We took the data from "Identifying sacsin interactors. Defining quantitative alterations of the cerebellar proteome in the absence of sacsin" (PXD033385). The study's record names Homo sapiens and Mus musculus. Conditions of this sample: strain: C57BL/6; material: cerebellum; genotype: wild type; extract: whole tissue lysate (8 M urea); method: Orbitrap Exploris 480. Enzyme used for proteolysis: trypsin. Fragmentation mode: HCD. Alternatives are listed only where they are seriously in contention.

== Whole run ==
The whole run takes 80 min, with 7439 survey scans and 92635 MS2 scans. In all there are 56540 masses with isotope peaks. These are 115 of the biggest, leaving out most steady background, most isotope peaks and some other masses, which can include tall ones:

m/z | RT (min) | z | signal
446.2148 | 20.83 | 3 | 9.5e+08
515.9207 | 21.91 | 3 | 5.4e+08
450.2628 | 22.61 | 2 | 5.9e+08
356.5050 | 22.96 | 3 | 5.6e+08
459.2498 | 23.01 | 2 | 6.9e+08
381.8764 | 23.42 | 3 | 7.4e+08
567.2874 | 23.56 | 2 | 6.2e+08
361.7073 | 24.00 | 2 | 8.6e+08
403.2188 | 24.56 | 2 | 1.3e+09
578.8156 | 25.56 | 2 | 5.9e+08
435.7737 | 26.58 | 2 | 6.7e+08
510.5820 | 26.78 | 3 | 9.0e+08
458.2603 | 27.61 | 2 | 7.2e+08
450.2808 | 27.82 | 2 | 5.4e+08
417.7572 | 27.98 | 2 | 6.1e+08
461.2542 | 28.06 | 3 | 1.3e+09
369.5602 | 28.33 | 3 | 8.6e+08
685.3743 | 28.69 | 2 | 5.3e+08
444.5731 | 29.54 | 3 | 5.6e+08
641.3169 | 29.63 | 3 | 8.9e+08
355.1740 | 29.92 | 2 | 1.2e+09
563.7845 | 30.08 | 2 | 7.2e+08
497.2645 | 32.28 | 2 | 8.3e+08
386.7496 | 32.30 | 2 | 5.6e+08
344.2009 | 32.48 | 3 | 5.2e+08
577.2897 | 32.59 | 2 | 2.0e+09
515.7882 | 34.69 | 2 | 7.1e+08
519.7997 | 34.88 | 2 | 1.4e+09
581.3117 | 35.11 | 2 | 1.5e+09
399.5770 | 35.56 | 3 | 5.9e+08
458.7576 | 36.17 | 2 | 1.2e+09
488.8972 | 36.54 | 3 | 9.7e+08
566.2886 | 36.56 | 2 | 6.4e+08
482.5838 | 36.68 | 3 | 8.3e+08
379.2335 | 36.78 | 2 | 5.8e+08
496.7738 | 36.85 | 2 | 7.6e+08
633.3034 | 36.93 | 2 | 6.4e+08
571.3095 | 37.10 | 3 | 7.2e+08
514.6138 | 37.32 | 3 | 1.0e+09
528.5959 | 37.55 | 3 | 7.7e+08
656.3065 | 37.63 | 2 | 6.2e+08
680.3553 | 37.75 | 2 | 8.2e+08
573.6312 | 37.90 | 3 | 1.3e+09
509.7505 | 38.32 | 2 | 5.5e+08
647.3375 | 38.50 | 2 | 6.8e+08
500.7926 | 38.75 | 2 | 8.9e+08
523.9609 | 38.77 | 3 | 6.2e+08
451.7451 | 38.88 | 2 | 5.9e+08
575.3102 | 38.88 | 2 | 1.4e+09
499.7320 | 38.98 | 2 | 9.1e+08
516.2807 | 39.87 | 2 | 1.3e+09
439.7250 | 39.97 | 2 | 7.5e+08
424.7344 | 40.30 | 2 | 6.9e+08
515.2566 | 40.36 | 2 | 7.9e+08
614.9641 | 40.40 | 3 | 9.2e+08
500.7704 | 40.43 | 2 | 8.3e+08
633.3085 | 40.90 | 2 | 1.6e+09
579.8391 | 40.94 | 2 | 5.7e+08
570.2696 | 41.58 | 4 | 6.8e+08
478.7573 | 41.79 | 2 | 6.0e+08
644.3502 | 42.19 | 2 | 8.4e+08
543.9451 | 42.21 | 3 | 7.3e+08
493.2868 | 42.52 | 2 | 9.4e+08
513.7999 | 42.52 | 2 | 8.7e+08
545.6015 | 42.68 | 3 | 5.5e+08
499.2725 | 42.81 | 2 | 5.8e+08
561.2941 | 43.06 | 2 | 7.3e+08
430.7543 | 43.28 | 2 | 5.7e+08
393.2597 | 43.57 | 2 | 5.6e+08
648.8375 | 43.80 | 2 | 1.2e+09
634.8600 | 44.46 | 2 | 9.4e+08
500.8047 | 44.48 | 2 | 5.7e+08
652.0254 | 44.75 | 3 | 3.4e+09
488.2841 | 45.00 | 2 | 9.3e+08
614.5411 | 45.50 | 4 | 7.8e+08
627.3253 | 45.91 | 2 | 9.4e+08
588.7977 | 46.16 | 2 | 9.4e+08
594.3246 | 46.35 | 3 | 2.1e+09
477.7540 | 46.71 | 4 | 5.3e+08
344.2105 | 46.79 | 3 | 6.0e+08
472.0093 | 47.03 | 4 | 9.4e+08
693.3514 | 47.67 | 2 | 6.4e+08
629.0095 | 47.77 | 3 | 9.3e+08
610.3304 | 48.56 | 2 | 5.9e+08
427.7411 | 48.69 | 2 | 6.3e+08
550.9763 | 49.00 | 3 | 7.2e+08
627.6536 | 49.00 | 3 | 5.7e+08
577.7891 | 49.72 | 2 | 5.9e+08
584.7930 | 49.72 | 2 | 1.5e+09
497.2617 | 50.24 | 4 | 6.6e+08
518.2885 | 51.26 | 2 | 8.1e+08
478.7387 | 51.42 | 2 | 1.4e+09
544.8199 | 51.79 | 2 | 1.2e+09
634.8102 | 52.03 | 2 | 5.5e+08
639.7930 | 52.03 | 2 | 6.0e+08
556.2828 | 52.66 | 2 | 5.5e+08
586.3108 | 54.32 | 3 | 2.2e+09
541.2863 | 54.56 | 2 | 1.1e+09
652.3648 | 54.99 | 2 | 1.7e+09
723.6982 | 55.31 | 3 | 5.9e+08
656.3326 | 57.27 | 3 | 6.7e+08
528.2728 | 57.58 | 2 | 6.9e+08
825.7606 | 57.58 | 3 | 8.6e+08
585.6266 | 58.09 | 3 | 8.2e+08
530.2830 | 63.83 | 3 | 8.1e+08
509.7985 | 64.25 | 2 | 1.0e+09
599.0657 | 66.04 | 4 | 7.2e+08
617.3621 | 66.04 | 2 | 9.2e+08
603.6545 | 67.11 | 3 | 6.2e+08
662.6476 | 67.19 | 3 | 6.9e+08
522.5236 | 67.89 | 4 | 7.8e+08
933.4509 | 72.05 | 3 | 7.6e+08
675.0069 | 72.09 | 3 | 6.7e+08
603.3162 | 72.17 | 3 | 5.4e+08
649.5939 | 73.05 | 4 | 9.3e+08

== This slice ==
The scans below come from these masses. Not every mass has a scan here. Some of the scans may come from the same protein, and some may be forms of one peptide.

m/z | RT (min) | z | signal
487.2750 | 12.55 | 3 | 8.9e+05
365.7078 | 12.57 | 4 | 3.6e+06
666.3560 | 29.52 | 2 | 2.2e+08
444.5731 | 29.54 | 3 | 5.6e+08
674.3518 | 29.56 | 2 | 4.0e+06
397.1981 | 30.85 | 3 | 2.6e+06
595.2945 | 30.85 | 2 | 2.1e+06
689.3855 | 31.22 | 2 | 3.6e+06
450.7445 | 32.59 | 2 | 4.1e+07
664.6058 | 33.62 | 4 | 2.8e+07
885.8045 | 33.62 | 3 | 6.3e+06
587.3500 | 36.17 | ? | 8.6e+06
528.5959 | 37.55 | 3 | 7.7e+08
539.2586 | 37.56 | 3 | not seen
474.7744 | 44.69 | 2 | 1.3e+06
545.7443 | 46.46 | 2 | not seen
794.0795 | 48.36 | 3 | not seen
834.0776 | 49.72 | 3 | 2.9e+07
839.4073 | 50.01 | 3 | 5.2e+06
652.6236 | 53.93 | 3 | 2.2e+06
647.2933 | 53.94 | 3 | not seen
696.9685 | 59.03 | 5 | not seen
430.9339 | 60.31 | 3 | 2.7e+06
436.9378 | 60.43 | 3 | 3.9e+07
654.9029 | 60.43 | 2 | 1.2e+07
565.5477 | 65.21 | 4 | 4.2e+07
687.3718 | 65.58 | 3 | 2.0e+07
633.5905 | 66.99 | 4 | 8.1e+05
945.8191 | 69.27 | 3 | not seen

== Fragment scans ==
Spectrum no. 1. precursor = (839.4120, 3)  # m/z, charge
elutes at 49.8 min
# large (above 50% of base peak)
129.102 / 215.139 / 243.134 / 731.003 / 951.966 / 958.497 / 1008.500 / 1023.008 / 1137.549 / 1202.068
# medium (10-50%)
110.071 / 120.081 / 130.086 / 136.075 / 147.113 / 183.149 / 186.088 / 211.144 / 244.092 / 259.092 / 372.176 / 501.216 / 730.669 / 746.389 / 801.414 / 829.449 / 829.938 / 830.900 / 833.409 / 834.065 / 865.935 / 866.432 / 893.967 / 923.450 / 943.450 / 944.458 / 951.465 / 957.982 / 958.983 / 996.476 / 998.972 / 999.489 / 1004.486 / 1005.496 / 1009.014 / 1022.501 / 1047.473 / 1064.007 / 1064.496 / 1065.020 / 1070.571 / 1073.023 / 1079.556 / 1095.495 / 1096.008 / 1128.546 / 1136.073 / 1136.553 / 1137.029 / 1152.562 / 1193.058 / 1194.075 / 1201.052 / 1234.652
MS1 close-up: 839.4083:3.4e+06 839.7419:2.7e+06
Ion assignments: 801.414 y14(2+) | 865.935 y15(2+) | 923.450 y16(2+) | 951.966 y17(2+) | 1008.500 y18(2+) | 1073.023 y19(2+) | 1137.549 y20(2+) | 1202.068 y21(2+) | 243.134 b2 | 372.176 b3 | 501.216 b4 | 1193.058 b21(2+) | 943.450 y17-17(2+) | 999.489 y18-18(2+) | 1064.007 y19-18(2+) | 1064.496 y19-17(2+) | 1128.546 y20-18(2+) | 215.139 a2 | 833.409 precursor-18(3+) | 259.092 EE internal | 110.071 imm H | 120.081 imm F | 866.432 y15(2+) iso1
Peptide matches:
1. IEEELGDEARFAGH[+15.9949]NFRNPSVL (confidence 0.20)
2. IEEELGDEARFAGHNFRNP[+15.9949]SVL (confidence 0.15)
The fragments leave the site open.

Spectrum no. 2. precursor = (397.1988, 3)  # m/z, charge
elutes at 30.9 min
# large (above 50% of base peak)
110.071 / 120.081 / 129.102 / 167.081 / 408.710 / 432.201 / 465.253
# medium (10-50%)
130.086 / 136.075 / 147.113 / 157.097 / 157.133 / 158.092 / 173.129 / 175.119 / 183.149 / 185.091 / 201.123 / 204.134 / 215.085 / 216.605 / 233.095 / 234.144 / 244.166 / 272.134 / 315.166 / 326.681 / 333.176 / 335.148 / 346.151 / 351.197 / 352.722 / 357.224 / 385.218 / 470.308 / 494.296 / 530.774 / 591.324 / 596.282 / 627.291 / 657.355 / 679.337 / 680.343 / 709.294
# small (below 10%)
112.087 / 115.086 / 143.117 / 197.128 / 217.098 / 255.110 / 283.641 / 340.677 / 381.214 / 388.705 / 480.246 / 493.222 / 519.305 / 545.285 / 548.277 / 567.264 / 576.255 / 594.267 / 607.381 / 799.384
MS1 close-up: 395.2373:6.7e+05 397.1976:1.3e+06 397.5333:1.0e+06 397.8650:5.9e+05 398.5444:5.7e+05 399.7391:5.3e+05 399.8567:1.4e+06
Ion assignments: 175.119 y1 | 335.148 y3 | 432.201 y4 | 216.605 y4(2+) | 545.285 y5 | 351.197 y6(2+) | 408.710 y7(2+) | 465.253 y8(2+) | 530.774 y9(2+) | 158.092 y1-17 | 799.384 y7-17 | 627.291 b5-18 | 233.095 a2 | 385.218 IDR internal | 112.087 imm R-17
Peptide matches:
1. EMIDRIPCGR (confidence 0.99)

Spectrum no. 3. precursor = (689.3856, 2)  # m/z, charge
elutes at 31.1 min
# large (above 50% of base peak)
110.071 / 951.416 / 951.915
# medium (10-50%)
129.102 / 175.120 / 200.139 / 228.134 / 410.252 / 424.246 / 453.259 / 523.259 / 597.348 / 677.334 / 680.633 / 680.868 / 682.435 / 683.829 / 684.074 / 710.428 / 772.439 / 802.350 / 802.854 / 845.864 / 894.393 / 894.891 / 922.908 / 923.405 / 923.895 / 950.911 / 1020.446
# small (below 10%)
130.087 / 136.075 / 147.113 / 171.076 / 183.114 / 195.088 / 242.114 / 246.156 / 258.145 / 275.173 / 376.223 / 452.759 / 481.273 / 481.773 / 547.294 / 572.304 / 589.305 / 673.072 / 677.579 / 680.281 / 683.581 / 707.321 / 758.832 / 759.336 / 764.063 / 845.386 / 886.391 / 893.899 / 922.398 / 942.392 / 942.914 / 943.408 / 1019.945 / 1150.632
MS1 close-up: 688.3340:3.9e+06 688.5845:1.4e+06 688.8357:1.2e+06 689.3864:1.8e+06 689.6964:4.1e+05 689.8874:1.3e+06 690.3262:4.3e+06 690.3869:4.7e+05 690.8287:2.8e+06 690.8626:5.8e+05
Ion assignments: 147.113 y1 | 275.173 y2 | 376.223 y3 | 772.439 y6 | 1150.632 y9 | 228.134 b2 | 129.102 y1-18 | 130.087 y1-17 | 258.145 y2-17 | 589.305 b5-17 | 200.139 a2 | 680.868 precursor-17(2+) | 110.071 imm H
Peptide matches:
1. QVLQHPWITQK (confidence 0.99)

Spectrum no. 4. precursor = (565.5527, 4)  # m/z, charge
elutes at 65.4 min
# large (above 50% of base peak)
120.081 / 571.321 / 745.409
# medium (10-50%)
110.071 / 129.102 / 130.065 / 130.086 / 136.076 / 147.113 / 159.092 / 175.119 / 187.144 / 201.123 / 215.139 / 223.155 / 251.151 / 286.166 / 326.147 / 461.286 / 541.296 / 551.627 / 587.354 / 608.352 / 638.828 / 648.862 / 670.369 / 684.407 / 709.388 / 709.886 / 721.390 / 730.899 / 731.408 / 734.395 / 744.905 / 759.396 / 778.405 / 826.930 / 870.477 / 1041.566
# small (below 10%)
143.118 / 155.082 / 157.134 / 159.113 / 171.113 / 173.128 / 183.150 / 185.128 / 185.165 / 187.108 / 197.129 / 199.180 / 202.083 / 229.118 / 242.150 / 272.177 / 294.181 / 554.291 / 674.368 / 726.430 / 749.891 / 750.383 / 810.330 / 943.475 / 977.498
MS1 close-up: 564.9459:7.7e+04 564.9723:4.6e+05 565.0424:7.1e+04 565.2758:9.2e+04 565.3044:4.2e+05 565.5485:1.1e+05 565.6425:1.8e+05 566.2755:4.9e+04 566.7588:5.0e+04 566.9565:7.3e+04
Ion assignments: 147.113 y1 | 294.181 y2 | 197.129 y3(2+) | 587.354 y5 | 187.108 b2 | 1041.566 b9 | 129.102 y1-18 | 130.086 y1-17 | 159.113 a2 | 120.081 imm F
Peptide matches:
1. VSLERLDLDLTSDSQPPVFK (confidence 0.90)

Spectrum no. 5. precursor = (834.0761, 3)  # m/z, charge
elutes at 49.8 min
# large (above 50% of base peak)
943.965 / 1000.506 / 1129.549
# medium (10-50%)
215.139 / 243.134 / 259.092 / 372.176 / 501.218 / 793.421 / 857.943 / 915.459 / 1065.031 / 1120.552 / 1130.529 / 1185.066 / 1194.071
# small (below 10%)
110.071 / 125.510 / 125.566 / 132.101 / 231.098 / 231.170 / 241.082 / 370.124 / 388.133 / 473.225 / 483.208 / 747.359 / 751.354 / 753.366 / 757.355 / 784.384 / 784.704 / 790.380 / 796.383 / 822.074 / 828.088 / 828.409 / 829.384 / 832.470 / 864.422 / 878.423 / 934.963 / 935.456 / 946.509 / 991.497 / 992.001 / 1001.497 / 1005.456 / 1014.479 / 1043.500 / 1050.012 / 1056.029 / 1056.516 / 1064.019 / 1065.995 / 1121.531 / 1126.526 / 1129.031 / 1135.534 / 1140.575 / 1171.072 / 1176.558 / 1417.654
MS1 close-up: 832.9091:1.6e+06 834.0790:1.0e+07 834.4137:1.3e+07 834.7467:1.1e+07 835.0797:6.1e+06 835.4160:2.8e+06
Ion assignments: 132.101 y1 | 231.170 y2 | 832.470 y7 | 946.509 y8 | 793.421 y14(2+) | 857.943 y15(2+) | 915.459 y16(2+) | 943.965 y17(2+) | 1000.506 y18(2+) | 1065.031 y19(2+) | 1129.549 y20(2+) | 753.366 y20(3+) | 1194.071 y21(2+) | 796.383 y21(3+) | 243.134 b2 | 372.176 b3 | 501.218 b4 | 1417.654 b13 | 1135.534 b20(2+) | 1185.066 b21(2+) | 934.963 y17-18(2+) | 935.456 y17-17(2+) | 991.497 y18-18(2+) | 992.001 y18-17(2+) | 1056.029 y19-18(2+) | 1056.516 y19-17(2+) | 1120.552 y20-18(2+) | 483.208 b4-18 | 1126.526 b20-18(2+) | 1176.558 b21-17(2+) | 215.139 a2 | 473.225 a4 | 828.409 precursor-17(3+) | 231.098 EE-28 internal | 241.082 EE-18 internal | 259.092 EE internal | 370.124 EEE-18 internal | 388.133 EEE internal | 110.071 imm H
Peptide matches:
1. IEEELGDEARFAGHNFRNPSVL (confidence 0.99)

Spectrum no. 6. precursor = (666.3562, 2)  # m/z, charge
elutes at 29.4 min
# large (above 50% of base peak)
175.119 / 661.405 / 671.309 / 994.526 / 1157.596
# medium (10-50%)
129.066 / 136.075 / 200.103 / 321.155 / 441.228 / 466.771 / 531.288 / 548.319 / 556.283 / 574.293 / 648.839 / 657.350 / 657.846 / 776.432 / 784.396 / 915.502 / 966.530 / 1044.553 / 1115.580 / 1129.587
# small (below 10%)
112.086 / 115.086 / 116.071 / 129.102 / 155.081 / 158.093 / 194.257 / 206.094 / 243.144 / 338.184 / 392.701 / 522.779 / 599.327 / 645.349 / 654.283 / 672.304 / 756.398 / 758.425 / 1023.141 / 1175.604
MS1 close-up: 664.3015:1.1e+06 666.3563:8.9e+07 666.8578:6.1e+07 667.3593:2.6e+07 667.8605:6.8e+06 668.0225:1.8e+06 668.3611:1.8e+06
Ion assignments: 175.119 y1 | 338.184 y2 | 548.319 y4 | 661.405 y5 | 776.432 y6 | 466.771 y7(2+) | 531.288 y8(2+) | 129.066 b2 | 200.103 b3 | 556.283 b6 | 671.309 b7 | 784.396 b8 | 392.701 b8(2+) | 441.228 b9(2+) | 994.526 b10 | 1157.596 b11 | 158.093 y1-17 | 321.155 y2-17 | 758.425 y6-18 | 915.502 y7-17 | 1044.553 y8-17 | 522.779 y8-17(2+) | 1115.580 y9-17 | 654.283 b7-17 | 756.398 a8 | 966.530 a10 | 657.350 precursor-18(2+) | 657.846 precursor-17(2+) | 112.086 imm R-17 | 136.075 imm Y
Peptide matches:
1. AGAAERDLPLYR (confidence 0.99)

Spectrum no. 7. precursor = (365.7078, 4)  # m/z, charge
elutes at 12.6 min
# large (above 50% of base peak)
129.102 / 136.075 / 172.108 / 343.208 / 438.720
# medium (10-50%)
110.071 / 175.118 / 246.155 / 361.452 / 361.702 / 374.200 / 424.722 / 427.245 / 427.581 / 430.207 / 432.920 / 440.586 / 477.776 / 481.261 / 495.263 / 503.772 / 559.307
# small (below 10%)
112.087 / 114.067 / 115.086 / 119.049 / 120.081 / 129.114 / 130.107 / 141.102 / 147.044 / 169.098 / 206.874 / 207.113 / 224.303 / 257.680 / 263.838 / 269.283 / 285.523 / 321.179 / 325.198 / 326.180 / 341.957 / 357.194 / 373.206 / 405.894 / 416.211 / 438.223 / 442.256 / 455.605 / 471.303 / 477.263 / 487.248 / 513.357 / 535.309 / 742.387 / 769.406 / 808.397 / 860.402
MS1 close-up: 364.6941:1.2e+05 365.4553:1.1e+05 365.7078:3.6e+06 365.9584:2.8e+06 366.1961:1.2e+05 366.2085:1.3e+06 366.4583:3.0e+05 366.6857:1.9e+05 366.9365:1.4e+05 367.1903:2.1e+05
Ion assignments: 175.118 y1 | 246.155 y2 | 343.208 y3 | 172.108 y3(2+) | 471.303 y4 | 535.309 y9(2+) | 432.920 y11(3+) | 374.200 b6(2+) | 438.720 b7(2+) | 495.263 b8(2+) | 559.307 b9(2+) | 373.206 b9(3+) | 325.198 y3-18 | 326.180 y3-17 | 430.207 b7-17(2+) | 207.113 a2 | 361.452 precursor-17(4+) | 141.102 PA-28 internal | 169.098 PA internal | 112.087 imm R-17 | 129.114 imm R | 136.075 imm Y | 361.702 precursor-17(4+) iso1
Peptide matches:
1. YARAERELKPAR (confidence 0.99)

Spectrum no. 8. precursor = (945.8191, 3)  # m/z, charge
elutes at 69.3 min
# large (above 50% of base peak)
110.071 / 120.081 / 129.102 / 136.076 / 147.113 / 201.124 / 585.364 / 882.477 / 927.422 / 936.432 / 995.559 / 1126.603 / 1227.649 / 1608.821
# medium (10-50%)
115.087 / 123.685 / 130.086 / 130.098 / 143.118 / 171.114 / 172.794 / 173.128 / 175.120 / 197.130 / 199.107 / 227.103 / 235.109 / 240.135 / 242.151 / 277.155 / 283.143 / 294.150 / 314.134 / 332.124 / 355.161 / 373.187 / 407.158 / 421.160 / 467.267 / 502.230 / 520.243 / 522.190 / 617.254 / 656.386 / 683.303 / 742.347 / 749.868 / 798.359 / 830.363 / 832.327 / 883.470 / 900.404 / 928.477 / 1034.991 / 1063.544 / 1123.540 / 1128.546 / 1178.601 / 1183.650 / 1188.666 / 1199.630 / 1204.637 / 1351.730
Ion assignments: 147.113 y1 | 585.364 y5 | 656.386 y6 | 1188.666 y11 | 1351.730 y12 | 1608.821 y14 | 242.151 b2 | 882.477 b8 | 995.559 b9 | 1126.603 b10 | 1227.649 b11 | 129.102 y1-18 | 130.086 y1-17 | 120.081 imm F | 136.076 imm Y
Peptide matches:
1. QLRAENGLLMTPC[+57.0215]YTANFVAPEVLK (confidence 0.90)

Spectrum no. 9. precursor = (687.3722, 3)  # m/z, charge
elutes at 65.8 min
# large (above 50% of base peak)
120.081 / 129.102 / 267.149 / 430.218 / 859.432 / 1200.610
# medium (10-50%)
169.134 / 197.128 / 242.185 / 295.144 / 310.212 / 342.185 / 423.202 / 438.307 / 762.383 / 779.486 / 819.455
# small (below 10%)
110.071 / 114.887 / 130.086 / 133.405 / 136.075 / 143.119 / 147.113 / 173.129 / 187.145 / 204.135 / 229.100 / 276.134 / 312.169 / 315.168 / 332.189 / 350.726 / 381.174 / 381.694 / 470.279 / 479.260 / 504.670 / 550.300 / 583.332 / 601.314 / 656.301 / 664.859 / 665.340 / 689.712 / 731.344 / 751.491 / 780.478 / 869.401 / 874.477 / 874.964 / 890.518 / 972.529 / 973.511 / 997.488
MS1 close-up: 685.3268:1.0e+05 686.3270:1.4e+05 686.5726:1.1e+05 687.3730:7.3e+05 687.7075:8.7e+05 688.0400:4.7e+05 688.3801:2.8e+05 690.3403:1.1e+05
Ion assignments: 147.113 y1 | 204.135 y2 | 332.189 y3 | 479.260 y4 | 550.300 y5 | 762.383 y7 | 381.694 y7(2+) | 859.432 y8 | 430.218 y8(2+) | 972.529 y9 | 1200.610 y11 | 664.859 y12(2+) | 819.455 y15(2+) | 295.144 b2 | 423.202 b3 | 129.102 y1-18 | 130.086 y1-17 | 315.168 y3-17 | 874.477 y16-18(2+) | 874.964 y16-17(2+) | 601.314 b5-18 | 470.279 b8-18(2+) | 267.149 a2 | 169.134 PV-28 internal | 197.128 PV internal | 229.100 PM internal | 242.185 LK internal | 276.134 FQ internal | 310.212 PVL internal | 342.185 PML internal | 438.307 PVLK internal | 656.301 PPDAFQ internal | 120.081 imm F
Peptide matches:
1. FFQPVLKPMLPPDAFQGK (confidence 0.99)

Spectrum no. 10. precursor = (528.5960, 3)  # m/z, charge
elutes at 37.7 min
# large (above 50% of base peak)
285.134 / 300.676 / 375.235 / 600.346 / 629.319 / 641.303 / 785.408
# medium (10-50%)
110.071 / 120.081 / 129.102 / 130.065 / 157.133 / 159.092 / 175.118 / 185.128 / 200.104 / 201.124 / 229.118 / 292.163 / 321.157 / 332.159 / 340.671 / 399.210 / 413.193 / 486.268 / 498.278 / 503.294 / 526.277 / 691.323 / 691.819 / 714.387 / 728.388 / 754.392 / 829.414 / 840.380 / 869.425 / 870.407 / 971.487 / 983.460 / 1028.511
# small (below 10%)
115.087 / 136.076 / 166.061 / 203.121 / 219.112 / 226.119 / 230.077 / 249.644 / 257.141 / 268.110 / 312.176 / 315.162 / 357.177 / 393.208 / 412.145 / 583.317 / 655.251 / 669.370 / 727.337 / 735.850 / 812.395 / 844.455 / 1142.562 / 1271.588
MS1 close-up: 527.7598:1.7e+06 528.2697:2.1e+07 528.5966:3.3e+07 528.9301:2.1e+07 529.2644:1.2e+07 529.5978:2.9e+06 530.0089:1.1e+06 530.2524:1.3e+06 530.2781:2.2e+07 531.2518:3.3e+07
Ion assignments: 175.118 y1 | 312.176 y2 | 399.210 y3 | 498.278 y4 | 249.644 y4(2+) | 629.319 y5 | 315.162 y5(2+) | 728.388 y6 | 785.408 y7 | 393.208 y7(2+) | 971.487 y8 | 1028.511 y9 | 1142.562 y10 | 1271.588 y11 | 735.850 y13(2+) | 185.128 b2 | 691.323 y12-18(2+) | 691.819 y12-17(2+) | 727.337 y13-17(2+) | 157.133 a2 | 110.071 imm H | 159.092 imm W
Peptide matches:
1. LAQENGWGVMVSHR (confidence 0.99)

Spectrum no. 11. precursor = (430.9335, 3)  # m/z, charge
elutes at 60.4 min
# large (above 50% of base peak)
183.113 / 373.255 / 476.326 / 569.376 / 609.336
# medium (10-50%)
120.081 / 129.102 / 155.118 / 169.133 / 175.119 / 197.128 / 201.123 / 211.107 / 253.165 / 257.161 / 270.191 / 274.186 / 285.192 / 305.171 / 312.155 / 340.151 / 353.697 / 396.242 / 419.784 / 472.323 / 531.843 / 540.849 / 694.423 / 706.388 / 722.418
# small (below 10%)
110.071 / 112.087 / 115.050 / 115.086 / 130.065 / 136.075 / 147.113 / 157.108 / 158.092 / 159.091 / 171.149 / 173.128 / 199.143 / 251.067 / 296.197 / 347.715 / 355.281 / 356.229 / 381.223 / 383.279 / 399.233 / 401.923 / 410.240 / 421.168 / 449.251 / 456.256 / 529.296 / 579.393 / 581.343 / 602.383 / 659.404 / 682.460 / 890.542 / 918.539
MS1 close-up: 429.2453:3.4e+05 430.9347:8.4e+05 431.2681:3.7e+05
Ion assignments: 175.119 y1 | 274.186 y2 | 373.255 y3 | 472.323 y4 | 569.376 y5 | 285.192 y5(2+) | 682.460 y6 | 419.784 y7(2+) | 476.326 y8(2+) | 540.849 y9(2+) | 211.107 b2 | 340.151 b3 | 609.336 b5 | 305.171 b5(2+) | 722.418 b6 | 410.240 b7(2+) | 918.539 b8 | 157.108 y1-18 | 158.092 y1-17 | 257.161 y2-17 | 356.229 y3-17 | 531.843 y9-18(2+) | 183.113 a2 | 312.155 a3 | 581.343 a5 | 694.423 a6 | 890.542 a8 | 169.133 PV-28 internal | 171.149 VV-28 internal | 197.128 PV internal | 199.143 VV internal | 270.191 IR internal | 296.197 PVV internal | 381.223 EIR-18 internal | 383.279 IRI internal | 399.233 EIR internal | 112.087 imm R-17
Peptide matches:
1. D[-18.0106]LEIRIPVVVR (confidence 0.80)
2. DLE[-18.0106]IRIPVVVR (confidence 0.05)
The fragments leave the site open.

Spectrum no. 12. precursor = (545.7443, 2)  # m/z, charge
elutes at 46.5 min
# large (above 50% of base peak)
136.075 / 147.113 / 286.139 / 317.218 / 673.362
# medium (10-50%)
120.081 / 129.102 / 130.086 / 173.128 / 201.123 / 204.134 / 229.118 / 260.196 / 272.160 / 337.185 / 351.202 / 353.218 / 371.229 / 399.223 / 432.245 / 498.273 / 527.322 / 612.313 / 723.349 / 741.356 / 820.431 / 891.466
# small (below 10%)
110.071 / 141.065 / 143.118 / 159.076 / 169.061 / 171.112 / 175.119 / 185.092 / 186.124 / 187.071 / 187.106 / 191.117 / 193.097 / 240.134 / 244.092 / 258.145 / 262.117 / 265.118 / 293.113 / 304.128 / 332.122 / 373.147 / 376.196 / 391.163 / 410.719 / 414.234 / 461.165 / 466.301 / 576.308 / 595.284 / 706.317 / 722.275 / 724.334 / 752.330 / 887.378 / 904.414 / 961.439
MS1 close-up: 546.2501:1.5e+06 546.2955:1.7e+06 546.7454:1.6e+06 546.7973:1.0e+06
Ion assignments: 147.113 y1 | 204.134 y2 | 351.202 y3 | 498.273 y4 | 612.313 y5 | 741.356 y6 | 904.414 y7 | 961.439 y8 | 187.071 b2 | 129.102 y1-18 | 130.086 y1-17 | 186.124 y2-18 | 187.106 y2-17 | 595.284 y5-17 | 723.349 y6-18 | 724.334 y6-17 | 169.061 b2-18 | 332.122 b3-18 | 461.165 b4-18 | 722.275 b6-18 | 159.076 a2 | 373.147 ENF-18 internal | 391.163 ENF internal | 120.081 imm F | 136.075 imm Y
Peptide matches:
1. EGYENFFGK (confidence 0.99)

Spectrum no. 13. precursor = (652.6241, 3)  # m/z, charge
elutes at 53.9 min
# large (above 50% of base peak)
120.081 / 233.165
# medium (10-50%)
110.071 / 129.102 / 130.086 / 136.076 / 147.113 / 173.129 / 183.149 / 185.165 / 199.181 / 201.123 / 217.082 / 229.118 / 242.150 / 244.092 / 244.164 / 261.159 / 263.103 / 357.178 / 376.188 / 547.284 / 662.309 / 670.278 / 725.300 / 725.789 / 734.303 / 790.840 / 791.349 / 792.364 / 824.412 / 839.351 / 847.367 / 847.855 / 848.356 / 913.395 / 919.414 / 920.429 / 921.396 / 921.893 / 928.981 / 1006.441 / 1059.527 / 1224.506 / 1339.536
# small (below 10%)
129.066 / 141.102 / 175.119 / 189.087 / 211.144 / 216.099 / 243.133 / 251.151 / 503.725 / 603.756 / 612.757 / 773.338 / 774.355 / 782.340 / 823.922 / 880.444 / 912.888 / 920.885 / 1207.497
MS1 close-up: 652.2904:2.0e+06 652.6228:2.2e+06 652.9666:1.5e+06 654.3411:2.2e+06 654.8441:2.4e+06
Ion assignments: 147.113 y1 | 547.284 y4 | 662.309 y5 | 791.349 y6 | 919.414 y7 | 1006.441 y8 | 503.725 y8(2+) | 1224.506 y9 | 612.757 y9(2+) | 1339.536 y10 | 670.278 y10(2+) | 734.303 y11(2+) | 790.840 y12(2+) | 848.356 y13(2+) | 921.893 y14(2+) | 261.159 b2 | 376.188 b3 | 847.855 b13(2+) | 129.102 y1-18 | 130.086 y1-17 | 773.338 y6-18 | 1207.497 y9-17 | 603.756 y9-18(2+) | 725.300 y11-18(2+) | 725.789 y11-17(2+) | 782.340 y12-17(2+) | 912.888 y14-18(2+) | 839.351 b13-17(2+) | 233.165 a2 | 201.123 DL-28 internal | 216.099 SQ internal | 229.118 DL internal | 242.150 LQ internal | 244.092 QD internal | 263.103 FD internal | 357.178 DLQ internal | 120.081 imm F | 913.395 y14-18(2+) iso1
Peptide matches:
1. IFDLQDW[+31.9898]SQEDERDK (confidence 0.90)

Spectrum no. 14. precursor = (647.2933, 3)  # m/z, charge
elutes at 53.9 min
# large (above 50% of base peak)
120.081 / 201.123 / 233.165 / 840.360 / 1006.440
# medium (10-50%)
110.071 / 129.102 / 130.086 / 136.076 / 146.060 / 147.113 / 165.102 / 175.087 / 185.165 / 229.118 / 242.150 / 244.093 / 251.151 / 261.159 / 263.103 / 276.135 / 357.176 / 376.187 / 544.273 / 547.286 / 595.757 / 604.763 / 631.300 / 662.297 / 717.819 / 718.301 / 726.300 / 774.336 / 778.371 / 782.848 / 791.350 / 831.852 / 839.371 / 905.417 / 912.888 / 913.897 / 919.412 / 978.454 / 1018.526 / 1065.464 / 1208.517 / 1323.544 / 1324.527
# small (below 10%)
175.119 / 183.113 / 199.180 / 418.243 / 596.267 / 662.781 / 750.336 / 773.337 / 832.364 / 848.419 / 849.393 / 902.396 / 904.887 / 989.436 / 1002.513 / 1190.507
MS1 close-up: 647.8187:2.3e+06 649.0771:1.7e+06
Against scan 13, this peptide measures about 15.99 Da lighter. Shared peaks include that scan's b2, b3, y1, y4, y6, y7 and y8. Moved by the same mass, divided by the ion's charge: scan 13's y9 to 1208.517, y9(2+) to 604.763, y10 to 1323.544, y11(2+) to 726.300, y12(2+) to 782.848.
Ion assignments: 147.113 y1 | 418.243 y3 | 547.286 y4 | 791.350 y6 | 919.412 y7 | 1006.440 y8 | 1208.517 y9 | 604.763 y9(2+) | 1323.544 y10 | 726.300 y11(2+) | 782.848 y12(2+) | 840.360 y13(2+) | 913.897 y14(2+) | 261.159 b2 | 376.187 b3 | 129.102 y1-18 | 130.086 y1-17 | 773.337 y6-18 | 1190.507 y9-18 | 595.757 y9-18(2+) | 831.852 y13-17(2+) | 904.887 y14-18(2+) | 233.165 a2 | 201.123 DL-28 internal | 229.118 DL internal | 242.150 LQ internal | 244.093 QD internal | 263.103 FD internal | 357.176 DLQ internal | 120.081 imm F
Peptide matches:
1. IFDLQDW[+15.9949]SQEDERDK (confidence 0.90)

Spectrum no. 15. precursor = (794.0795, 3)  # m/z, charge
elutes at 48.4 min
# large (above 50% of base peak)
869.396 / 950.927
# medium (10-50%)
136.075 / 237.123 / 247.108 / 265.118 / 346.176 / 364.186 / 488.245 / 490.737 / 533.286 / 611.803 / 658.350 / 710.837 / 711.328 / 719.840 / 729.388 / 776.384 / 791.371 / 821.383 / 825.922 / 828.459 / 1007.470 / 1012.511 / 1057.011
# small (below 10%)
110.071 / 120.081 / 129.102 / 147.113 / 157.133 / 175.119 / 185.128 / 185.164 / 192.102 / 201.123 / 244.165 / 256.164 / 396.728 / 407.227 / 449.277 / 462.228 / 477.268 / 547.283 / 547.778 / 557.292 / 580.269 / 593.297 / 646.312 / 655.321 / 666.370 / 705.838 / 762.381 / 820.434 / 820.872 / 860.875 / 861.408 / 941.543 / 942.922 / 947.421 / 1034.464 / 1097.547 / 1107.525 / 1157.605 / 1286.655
Ion assignments: 147.113 y1 | 407.227 y3 | 1097.547 y9 | 1012.511 y18(2+) | 185.128 b2 | 256.164 b3 | 129.102 y1-18 | 157.133 a2 | 110.071 imm H | 136.075 imm Y
Peptide matches:
1. ALATPGHTQGHLVYLLDGEPYK (confidence 0.90)

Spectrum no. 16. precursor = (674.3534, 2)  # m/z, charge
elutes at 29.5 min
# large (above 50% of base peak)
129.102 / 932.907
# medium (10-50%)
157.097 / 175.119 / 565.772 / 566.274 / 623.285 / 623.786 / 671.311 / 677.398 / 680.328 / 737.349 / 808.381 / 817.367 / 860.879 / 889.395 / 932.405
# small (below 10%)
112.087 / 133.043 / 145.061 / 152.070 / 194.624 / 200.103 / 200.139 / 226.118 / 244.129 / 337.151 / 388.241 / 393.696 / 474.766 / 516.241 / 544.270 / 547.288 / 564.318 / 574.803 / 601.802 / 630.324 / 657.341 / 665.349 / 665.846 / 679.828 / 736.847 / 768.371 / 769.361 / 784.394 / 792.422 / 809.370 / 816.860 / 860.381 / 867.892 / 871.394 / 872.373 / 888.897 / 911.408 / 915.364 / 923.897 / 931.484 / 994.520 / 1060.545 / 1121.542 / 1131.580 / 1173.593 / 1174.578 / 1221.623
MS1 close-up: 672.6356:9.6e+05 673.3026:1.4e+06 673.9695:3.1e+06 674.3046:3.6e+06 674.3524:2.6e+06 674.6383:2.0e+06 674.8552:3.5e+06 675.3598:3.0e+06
Ion assignments: 175.119 y1 | 564.318 y4 | 677.398 y5 | 792.422 y6 | 474.766 y7(2+) | 574.803 y9(2+) | 200.103 b3 | 671.311 b7 | 784.394 b8 | 1173.593 b11 | 547.288 y4-17 | 1060.545 y8-17 | 1131.580 y9-17 | 630.324 y11-17(2+) | 665.349 precursor-18(2+) | 665.846 precursor-17(2+) | 112.087 imm R-17
Peptide matches:
1. AGAAERDLP[+15.9949]LYR (confidence 0.35)

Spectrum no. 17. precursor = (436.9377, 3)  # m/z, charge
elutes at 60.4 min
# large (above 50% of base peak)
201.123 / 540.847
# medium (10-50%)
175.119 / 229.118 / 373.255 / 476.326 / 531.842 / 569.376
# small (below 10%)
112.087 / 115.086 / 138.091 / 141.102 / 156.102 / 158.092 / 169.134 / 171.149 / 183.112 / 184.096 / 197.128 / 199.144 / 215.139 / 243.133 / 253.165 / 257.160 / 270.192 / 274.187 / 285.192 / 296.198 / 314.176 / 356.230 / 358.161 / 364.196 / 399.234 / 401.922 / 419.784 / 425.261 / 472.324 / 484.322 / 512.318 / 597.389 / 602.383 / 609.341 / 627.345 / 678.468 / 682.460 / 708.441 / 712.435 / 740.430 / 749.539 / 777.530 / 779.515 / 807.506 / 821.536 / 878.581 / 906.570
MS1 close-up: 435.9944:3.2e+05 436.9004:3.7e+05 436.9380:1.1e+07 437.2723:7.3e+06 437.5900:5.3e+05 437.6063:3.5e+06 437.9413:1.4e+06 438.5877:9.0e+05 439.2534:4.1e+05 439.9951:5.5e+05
Ion assignments: 175.119 y1 | 274.187 y2 | 373.255 y3 | 472.324 y4 | 569.376 y5 | 285.192 y5(2+) | 682.460 y6 | 419.784 y7(2+) | 476.326 y8(2+) | 540.847 y9(2+) | 597.389 y10(2+) | 229.118 b2 | 358.161 b3 | 627.345 b5 | 314.176 b5(2+) | 740.430 b6 | 158.092 y1-17 | 257.160 y2-17 | 356.230 y3-17 | 821.536 y7-17 | 531.842 y9-18(2+) | 609.341 b5-18 | 201.123 a2 | 712.435 a6 | 169.134 PV-28 internal | 171.149 VV-28 internal | 197.128 PV internal | 199.144 VV internal | 215.139 LE-28 internal | 243.133 LE internal | 270.192 IR internal | 296.198 PVV internal | 399.234 EIR internal | 512.318 LEIR internal | 112.087 imm R-17
Peptide matches:
1. DLEIRIPVVVR (confidence 0.99)

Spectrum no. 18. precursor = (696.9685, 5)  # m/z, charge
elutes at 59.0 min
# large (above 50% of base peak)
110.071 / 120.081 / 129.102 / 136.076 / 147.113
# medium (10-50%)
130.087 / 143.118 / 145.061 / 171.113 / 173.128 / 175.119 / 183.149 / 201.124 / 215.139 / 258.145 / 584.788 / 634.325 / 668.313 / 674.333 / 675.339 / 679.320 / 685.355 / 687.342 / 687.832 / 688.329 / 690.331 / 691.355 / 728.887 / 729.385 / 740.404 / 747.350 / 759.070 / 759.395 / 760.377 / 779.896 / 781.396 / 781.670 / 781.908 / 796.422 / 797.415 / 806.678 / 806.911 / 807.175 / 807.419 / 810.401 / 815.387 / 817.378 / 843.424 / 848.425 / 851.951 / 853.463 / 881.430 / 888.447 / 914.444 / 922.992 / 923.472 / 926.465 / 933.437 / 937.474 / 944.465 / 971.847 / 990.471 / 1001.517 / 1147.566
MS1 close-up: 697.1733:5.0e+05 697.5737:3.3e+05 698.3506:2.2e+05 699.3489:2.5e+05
Ion assignments: 147.113 y1 | 926.465 y9 | 584.788 y11(2+) | 634.325 y12(2+) | 740.404 y14(2+) | 145.061 b2 | 258.145 b3 | 851.951 b16(2+) | 1001.517 b19(2+) | 129.102 y1-18 | 130.087 y1-17 | 781.396 y7-17 | 796.422 y15-17(2+) | 843.424 b16-17(2+) | 110.071 imm H
Peptide matches:
1. SGLTPLHLAAQEDRVNVAEVLVNQGAHVDAQTK (confidence 0.90)

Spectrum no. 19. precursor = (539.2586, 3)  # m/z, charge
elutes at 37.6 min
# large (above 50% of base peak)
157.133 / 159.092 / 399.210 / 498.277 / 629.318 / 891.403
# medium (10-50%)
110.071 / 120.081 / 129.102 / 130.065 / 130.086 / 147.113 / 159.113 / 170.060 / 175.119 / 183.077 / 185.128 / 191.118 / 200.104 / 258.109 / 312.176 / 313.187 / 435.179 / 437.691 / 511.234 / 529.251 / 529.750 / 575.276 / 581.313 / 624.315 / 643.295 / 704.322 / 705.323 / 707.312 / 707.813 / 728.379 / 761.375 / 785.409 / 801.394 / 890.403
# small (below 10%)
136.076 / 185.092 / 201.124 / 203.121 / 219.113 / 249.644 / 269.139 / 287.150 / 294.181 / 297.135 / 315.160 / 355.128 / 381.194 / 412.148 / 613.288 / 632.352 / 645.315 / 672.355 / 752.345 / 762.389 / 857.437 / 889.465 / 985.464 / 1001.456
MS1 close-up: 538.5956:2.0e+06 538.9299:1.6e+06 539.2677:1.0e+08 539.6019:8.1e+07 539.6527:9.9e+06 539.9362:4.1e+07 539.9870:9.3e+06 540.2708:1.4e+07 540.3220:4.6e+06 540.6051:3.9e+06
Compared with scan 10, this peptide measures about 31.99 Da heavier. Shared peaks include scan 10's y2, y3, y4, y4(2+), y5, y5(2+), y6 and y7.
Ion assignments: 175.119 y1 | 312.176 y2 | 399.210 y3 | 498.277 y4 | 249.644 y4(2+) | 629.318 y5 | 315.160 y5(2+) | 728.379 y6 | 785.409 y7 | 185.128 b2 | 313.187 b3 | 613.288 b6 | 985.464 y8-18 | 643.295 y11-18(2+) | 707.312 y12-18(2+) | 707.813 y12-17(2+) | 157.133 a2 | 200.104 AQ internal | 258.109 QE internal | 110.071 imm H | 159.092 imm W
Peptide matches:
1. LAQENGW[+31.9898]GVMVSHR (confidence 0.85)

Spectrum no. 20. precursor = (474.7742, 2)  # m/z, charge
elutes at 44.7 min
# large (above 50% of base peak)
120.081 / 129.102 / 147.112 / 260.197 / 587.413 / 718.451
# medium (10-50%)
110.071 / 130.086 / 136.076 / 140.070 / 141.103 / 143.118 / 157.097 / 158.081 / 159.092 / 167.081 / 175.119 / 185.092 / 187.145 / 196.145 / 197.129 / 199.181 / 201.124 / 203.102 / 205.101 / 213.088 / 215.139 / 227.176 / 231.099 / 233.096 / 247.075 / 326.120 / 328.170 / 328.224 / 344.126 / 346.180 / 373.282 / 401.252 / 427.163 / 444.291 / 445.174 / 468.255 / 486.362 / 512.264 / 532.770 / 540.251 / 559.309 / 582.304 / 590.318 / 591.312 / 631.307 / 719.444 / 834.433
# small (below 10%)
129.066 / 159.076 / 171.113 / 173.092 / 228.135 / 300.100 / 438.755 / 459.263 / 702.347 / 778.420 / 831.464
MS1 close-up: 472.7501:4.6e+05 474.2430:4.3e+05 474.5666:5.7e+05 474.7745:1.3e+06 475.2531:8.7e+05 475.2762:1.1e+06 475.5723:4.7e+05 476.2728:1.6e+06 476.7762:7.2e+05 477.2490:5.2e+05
Ion assignments: 147.112 y1 | 260.197 y2 | 373.282 y3 | 486.362 y4 | 587.413 y5 | 718.451 y6 | 231.099 b2 | 129.102 y1-18 | 130.086 y1-17 | 401.252 y7-18(2+) | 213.088 b2-18 | 344.126 b3-18 | 445.174 b4-18 | 203.102 a2 | 328.170 MTL-18 internal | 328.224 TLI internal | 346.180 MTL internal | 459.263 MTLI internal
Peptide matches:
1. ETMTLILK (confidence 0.99)

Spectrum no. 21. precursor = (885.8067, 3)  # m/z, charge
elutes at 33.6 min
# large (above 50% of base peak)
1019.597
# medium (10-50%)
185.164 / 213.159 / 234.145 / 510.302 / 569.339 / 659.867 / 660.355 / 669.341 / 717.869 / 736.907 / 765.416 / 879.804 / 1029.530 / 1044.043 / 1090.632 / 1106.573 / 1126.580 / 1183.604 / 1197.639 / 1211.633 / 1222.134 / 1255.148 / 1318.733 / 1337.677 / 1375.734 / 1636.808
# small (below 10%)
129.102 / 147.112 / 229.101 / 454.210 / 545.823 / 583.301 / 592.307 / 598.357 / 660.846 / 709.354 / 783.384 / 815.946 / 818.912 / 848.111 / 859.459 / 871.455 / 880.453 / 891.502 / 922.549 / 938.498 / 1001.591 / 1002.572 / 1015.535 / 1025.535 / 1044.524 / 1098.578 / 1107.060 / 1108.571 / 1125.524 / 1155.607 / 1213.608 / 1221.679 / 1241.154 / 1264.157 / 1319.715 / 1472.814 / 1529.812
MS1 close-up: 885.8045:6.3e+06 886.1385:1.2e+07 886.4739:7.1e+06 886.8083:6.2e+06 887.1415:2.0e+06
Ion assignments: 147.112 y1 | 234.145 y2 | 598.357 y6 | 922.549 y9 | 1019.597 y10 | 510.302 y10(2+) | 1090.632 y11 | 545.823 y11(2+) | 1221.679 y12 | 1318.733 y13 | 659.867 y13(2+) | 1375.734 y14 | 1472.814 y15 | 736.907 y15(2+) | 1529.812 y16 | 765.416 y16(2+) | 815.946 y17(2+) | 859.459 y18(2+) | 1044.043 y22(2+) | 1222.134 y25(2+) | 848.111 y26(3+) | 213.159 b2 | 569.339 b5 | 938.498 b9 | 1025.535 b10 | 1126.580 b11 | 1183.604 b12 | 592.307 b12(2+) | 1337.677 b14 | 669.341 b14(2+) | 717.869 b15(2+) | 783.384 b16(2+) | 1636.808 b17 | 818.912 b17(2+) | 1029.530 b21(2+) | 1106.573 b23(2+) | 1211.633 b25(2+) | 1255.148 b26(2+) | 129.102 y1-18 | 1001.591 y10-18 | 1002.572 y10-17 | 1213.608 y25-17(2+) | 1108.571 b11-18 | 583.301 b12-18(2+) | 709.354 b15-17(2+) | 185.164 a2 | 1155.607 a12 | 879.804 precursor-18(3+) | 229.101 PM internal | 454.210 PGPMA internal
Peptide matches:
1. IVAERPGTNSTGPGPMAPPRAPGPLSK (confidence 0.99)

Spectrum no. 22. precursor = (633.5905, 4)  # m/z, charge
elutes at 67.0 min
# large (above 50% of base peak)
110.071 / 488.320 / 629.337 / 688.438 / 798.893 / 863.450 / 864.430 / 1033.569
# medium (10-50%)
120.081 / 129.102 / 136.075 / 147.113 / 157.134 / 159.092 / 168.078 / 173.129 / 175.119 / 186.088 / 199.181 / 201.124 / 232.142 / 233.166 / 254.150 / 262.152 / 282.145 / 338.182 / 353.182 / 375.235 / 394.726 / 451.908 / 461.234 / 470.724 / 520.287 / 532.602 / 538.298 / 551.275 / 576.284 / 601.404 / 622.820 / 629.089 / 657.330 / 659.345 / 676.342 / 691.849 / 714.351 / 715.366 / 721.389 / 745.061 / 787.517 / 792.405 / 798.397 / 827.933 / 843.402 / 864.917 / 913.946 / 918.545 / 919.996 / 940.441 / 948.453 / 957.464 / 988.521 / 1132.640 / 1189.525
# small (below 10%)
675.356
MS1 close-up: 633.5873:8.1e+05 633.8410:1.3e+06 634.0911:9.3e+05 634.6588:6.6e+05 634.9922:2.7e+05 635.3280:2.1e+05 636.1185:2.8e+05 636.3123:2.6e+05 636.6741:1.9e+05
Ion assignments: 175.119 y1 | 262.152 y2 | 375.235 y3 | 488.320 y4 | 601.404 y5 | 688.438 y6 | 918.545 y8 | 1033.569 y9 | 1132.640 y10 | 792.405 y14(2+) | 827.933 y15(2+) | 863.450 y16(2+) | 919.996 y17(2+) | 988.521 y18(2+) | 659.345 y18(3+) | 721.389 y20(3+) | 745.061 y21(3+) | 186.088 b2 | 168.078 b2-18 | 282.145 b3-17 | 353.182 b4-17 | 538.298 b6-18 | 675.356 b7-18 | 676.342 b7-17 | 338.182 b7-18(2+) | 394.726 b8-18(2+) | 622.820 b13-18(2+) | 691.849 b14-17(2+) | 798.397 b16-18(2+) | 798.893 b16-17(2+) | 913.946 b18-17(2+) | 957.464 b19-17(2+) | 629.089 precursor-18(4+) | 629.337 precursor-17(4+) | 173.129 SL-28 internal | 201.124 SL internal | 110.071 imm H
Peptide matches:
1. QGIASVHLAAQEGHVDMVSLLLSR (confidence 0.99)

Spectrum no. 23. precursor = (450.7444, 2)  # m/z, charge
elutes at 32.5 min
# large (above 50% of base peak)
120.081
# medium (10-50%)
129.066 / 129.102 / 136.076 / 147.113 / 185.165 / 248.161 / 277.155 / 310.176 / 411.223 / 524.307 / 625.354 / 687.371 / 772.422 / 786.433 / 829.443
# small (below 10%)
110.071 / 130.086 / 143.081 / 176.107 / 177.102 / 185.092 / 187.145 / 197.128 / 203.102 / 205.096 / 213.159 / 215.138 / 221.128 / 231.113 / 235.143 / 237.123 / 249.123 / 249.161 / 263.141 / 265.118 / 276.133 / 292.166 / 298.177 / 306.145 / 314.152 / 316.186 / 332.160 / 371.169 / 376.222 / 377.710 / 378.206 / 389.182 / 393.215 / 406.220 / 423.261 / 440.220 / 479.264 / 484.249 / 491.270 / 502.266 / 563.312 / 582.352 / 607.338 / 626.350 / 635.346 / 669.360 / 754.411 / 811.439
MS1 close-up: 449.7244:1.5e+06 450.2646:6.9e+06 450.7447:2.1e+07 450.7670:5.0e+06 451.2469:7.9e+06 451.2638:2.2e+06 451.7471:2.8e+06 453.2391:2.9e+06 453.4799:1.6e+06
Ion assignments: 147.113 y1 | 310.176 y2 | 423.261 y3 | 524.307 y4 | 625.354 y5 | 772.422 y6 | 829.443 y7 | 129.066 b2 | 276.133 b3 | 129.102 y1-18 | 130.086 y1-17 | 292.166 y2-18 | 607.338 y5-18 | 754.411 y6-18 | 377.710 y6-18(2+) | 378.206 y6-17(2+) | 811.439 y7-18 | 406.220 y7-18(2+) | 177.102 GF-28 internal | 185.092 TT-18 internal | 187.145 TI-28 internal | 197.128 TI-18 internal | 203.102 TT internal | 205.096 GF internal | 215.138 TI internal | 221.128 FT-28 internal | 231.113 FT-18 internal | 249.123 FT internal | 249.161 IY-28 internal | 277.155 IY internal | 298.177 TTI-18 internal | 306.145 GFT internal | 316.186 TTI internal | 120.081 imm F | 136.076 imm Y
Peptide matches:
1. AGFTTIYK (confidence 0.99)
Likely interfering peptide: IVYLYTK [z=2] - 213.159 b2 | 248.161 y2 | 376.222 b3 | 411.223 y3 | 687.371 y5 | 786.433 y6

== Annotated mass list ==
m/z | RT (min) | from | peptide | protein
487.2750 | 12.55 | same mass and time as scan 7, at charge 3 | YARAERELKPAR | Atp5f1c
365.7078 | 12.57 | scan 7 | YARAERELKPAR | Atp5f1c
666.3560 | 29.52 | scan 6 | AGAAERDLPLYR | Eno2
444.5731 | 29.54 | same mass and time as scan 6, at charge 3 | AGAAERDLPLYR | Eno2
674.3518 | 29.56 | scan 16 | AGAAERDLP[+15.9949]LYR (only a guess) | Eno2, if the peptide is right
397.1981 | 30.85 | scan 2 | EMIDRIPCGR | Decr1
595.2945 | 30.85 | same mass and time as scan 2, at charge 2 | EMIDRIPCGR | Decr1
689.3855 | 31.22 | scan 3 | QVLQHPWITQK | Rps6ka1
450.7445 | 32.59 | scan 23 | AGFTTIYK | Lgi1
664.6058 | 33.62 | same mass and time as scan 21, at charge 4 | IVAERPGTNSTGPGPMAPPRAPGPLSK | Trim28
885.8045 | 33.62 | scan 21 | IVAERPGTNSTGPGPMAPPRAPGPLSK | Trim28
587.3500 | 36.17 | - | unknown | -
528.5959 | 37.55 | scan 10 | LAQENGWGVMVSHR | Eno2
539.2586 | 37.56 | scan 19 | LAQENGW[+31.9898]GVMVSHR | Eno2
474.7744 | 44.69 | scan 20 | ETMTLILK | Rps6ka1
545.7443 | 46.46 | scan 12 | EGYENFFGK | Nt5c3a
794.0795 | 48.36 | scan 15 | ALATPGHTQGHLVYLLDGEPYK | Pnkd
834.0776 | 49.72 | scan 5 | IEEELGDEARFAGHNFRNPSVL | Eno2
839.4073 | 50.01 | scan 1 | IEEELGDEARFAGH[+15.9949]NFRNPSVL (only a guess) | Eno2, if the peptide is right
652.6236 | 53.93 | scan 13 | IFDLQDW[+31.9898]SQEDERDK | Sucla2
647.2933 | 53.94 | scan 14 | IFDLQDW[+15.9949]SQEDERDK | Sucla2
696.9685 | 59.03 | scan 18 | SGLTPLHLAAQEDRVNVAEVLVNQGAHVDAQTK | Ank3
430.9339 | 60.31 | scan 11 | D[-18.0106]LEIRIPVVVR (site uncertain) | Sucla2
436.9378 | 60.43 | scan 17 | DLEIRIPVVVR | Sucla2
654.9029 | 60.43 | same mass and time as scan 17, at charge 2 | DLEIRIPVVVR | Sucla2
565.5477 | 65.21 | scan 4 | VSLERLDLDLTSDSQPPVFK | Trim28
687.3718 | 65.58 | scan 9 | FFQPVLKPMLPPDAFQGK | Decr1
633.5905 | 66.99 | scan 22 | QGIASVHLAAQEGHVDMVSLLLSR | Ank3
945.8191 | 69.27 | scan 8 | QLRAENGLLMTPC[+57.0215]YTANFVAPEVLK | Rps6ka1 (or a close relative)

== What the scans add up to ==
- Scans 2 and 9: 2 peptides of 2,4-dienoyl-CoA reductase [(3E)-enoyl-CoA-producing], mitochondrial (Decr1, Q9CQ62). These scans cover residues 43-60 and 261-270 of its 335 residues.
- Scans 3, 8 and 20: 3 peptides of Ribosomal protein S6 kinase alpha-1 (Rps6ka1, P18653). These scans cover residues 258-265, 552-576 and 657-667 of its 724 residues. 1 of the peptides could also come from a close relative.
- Scans 4 and 21: 2 peptides of Transcription intermediary factor 1-beta (Trim28, Q62318). These scans cover residues 409-435 and 488-507 of its 834 residues.
- Scans 5, 6, 10 and 19: 3 peptides of Gamma-enolase (Eno2, P17183). These scans cover residues 121-132, 359-372 and 413-434 of its 434 residues. Scans 1 and 16 may belong here too.
- Scans 11, 13, 14 and 17: 2 peptides of Succinate--CoA ligase [ADP-forming] subunit beta, mitochondrial (Sucla2, Q9Z2I9). These scans cover residues 288-302 and 397-407 of its 463 residues.
- Scans 18 and 22: 2 peptides of Ankyrin-3 (Ank3, G5E8K5). These scans cover residues 646-669 and 679-711 of its 1961 residues.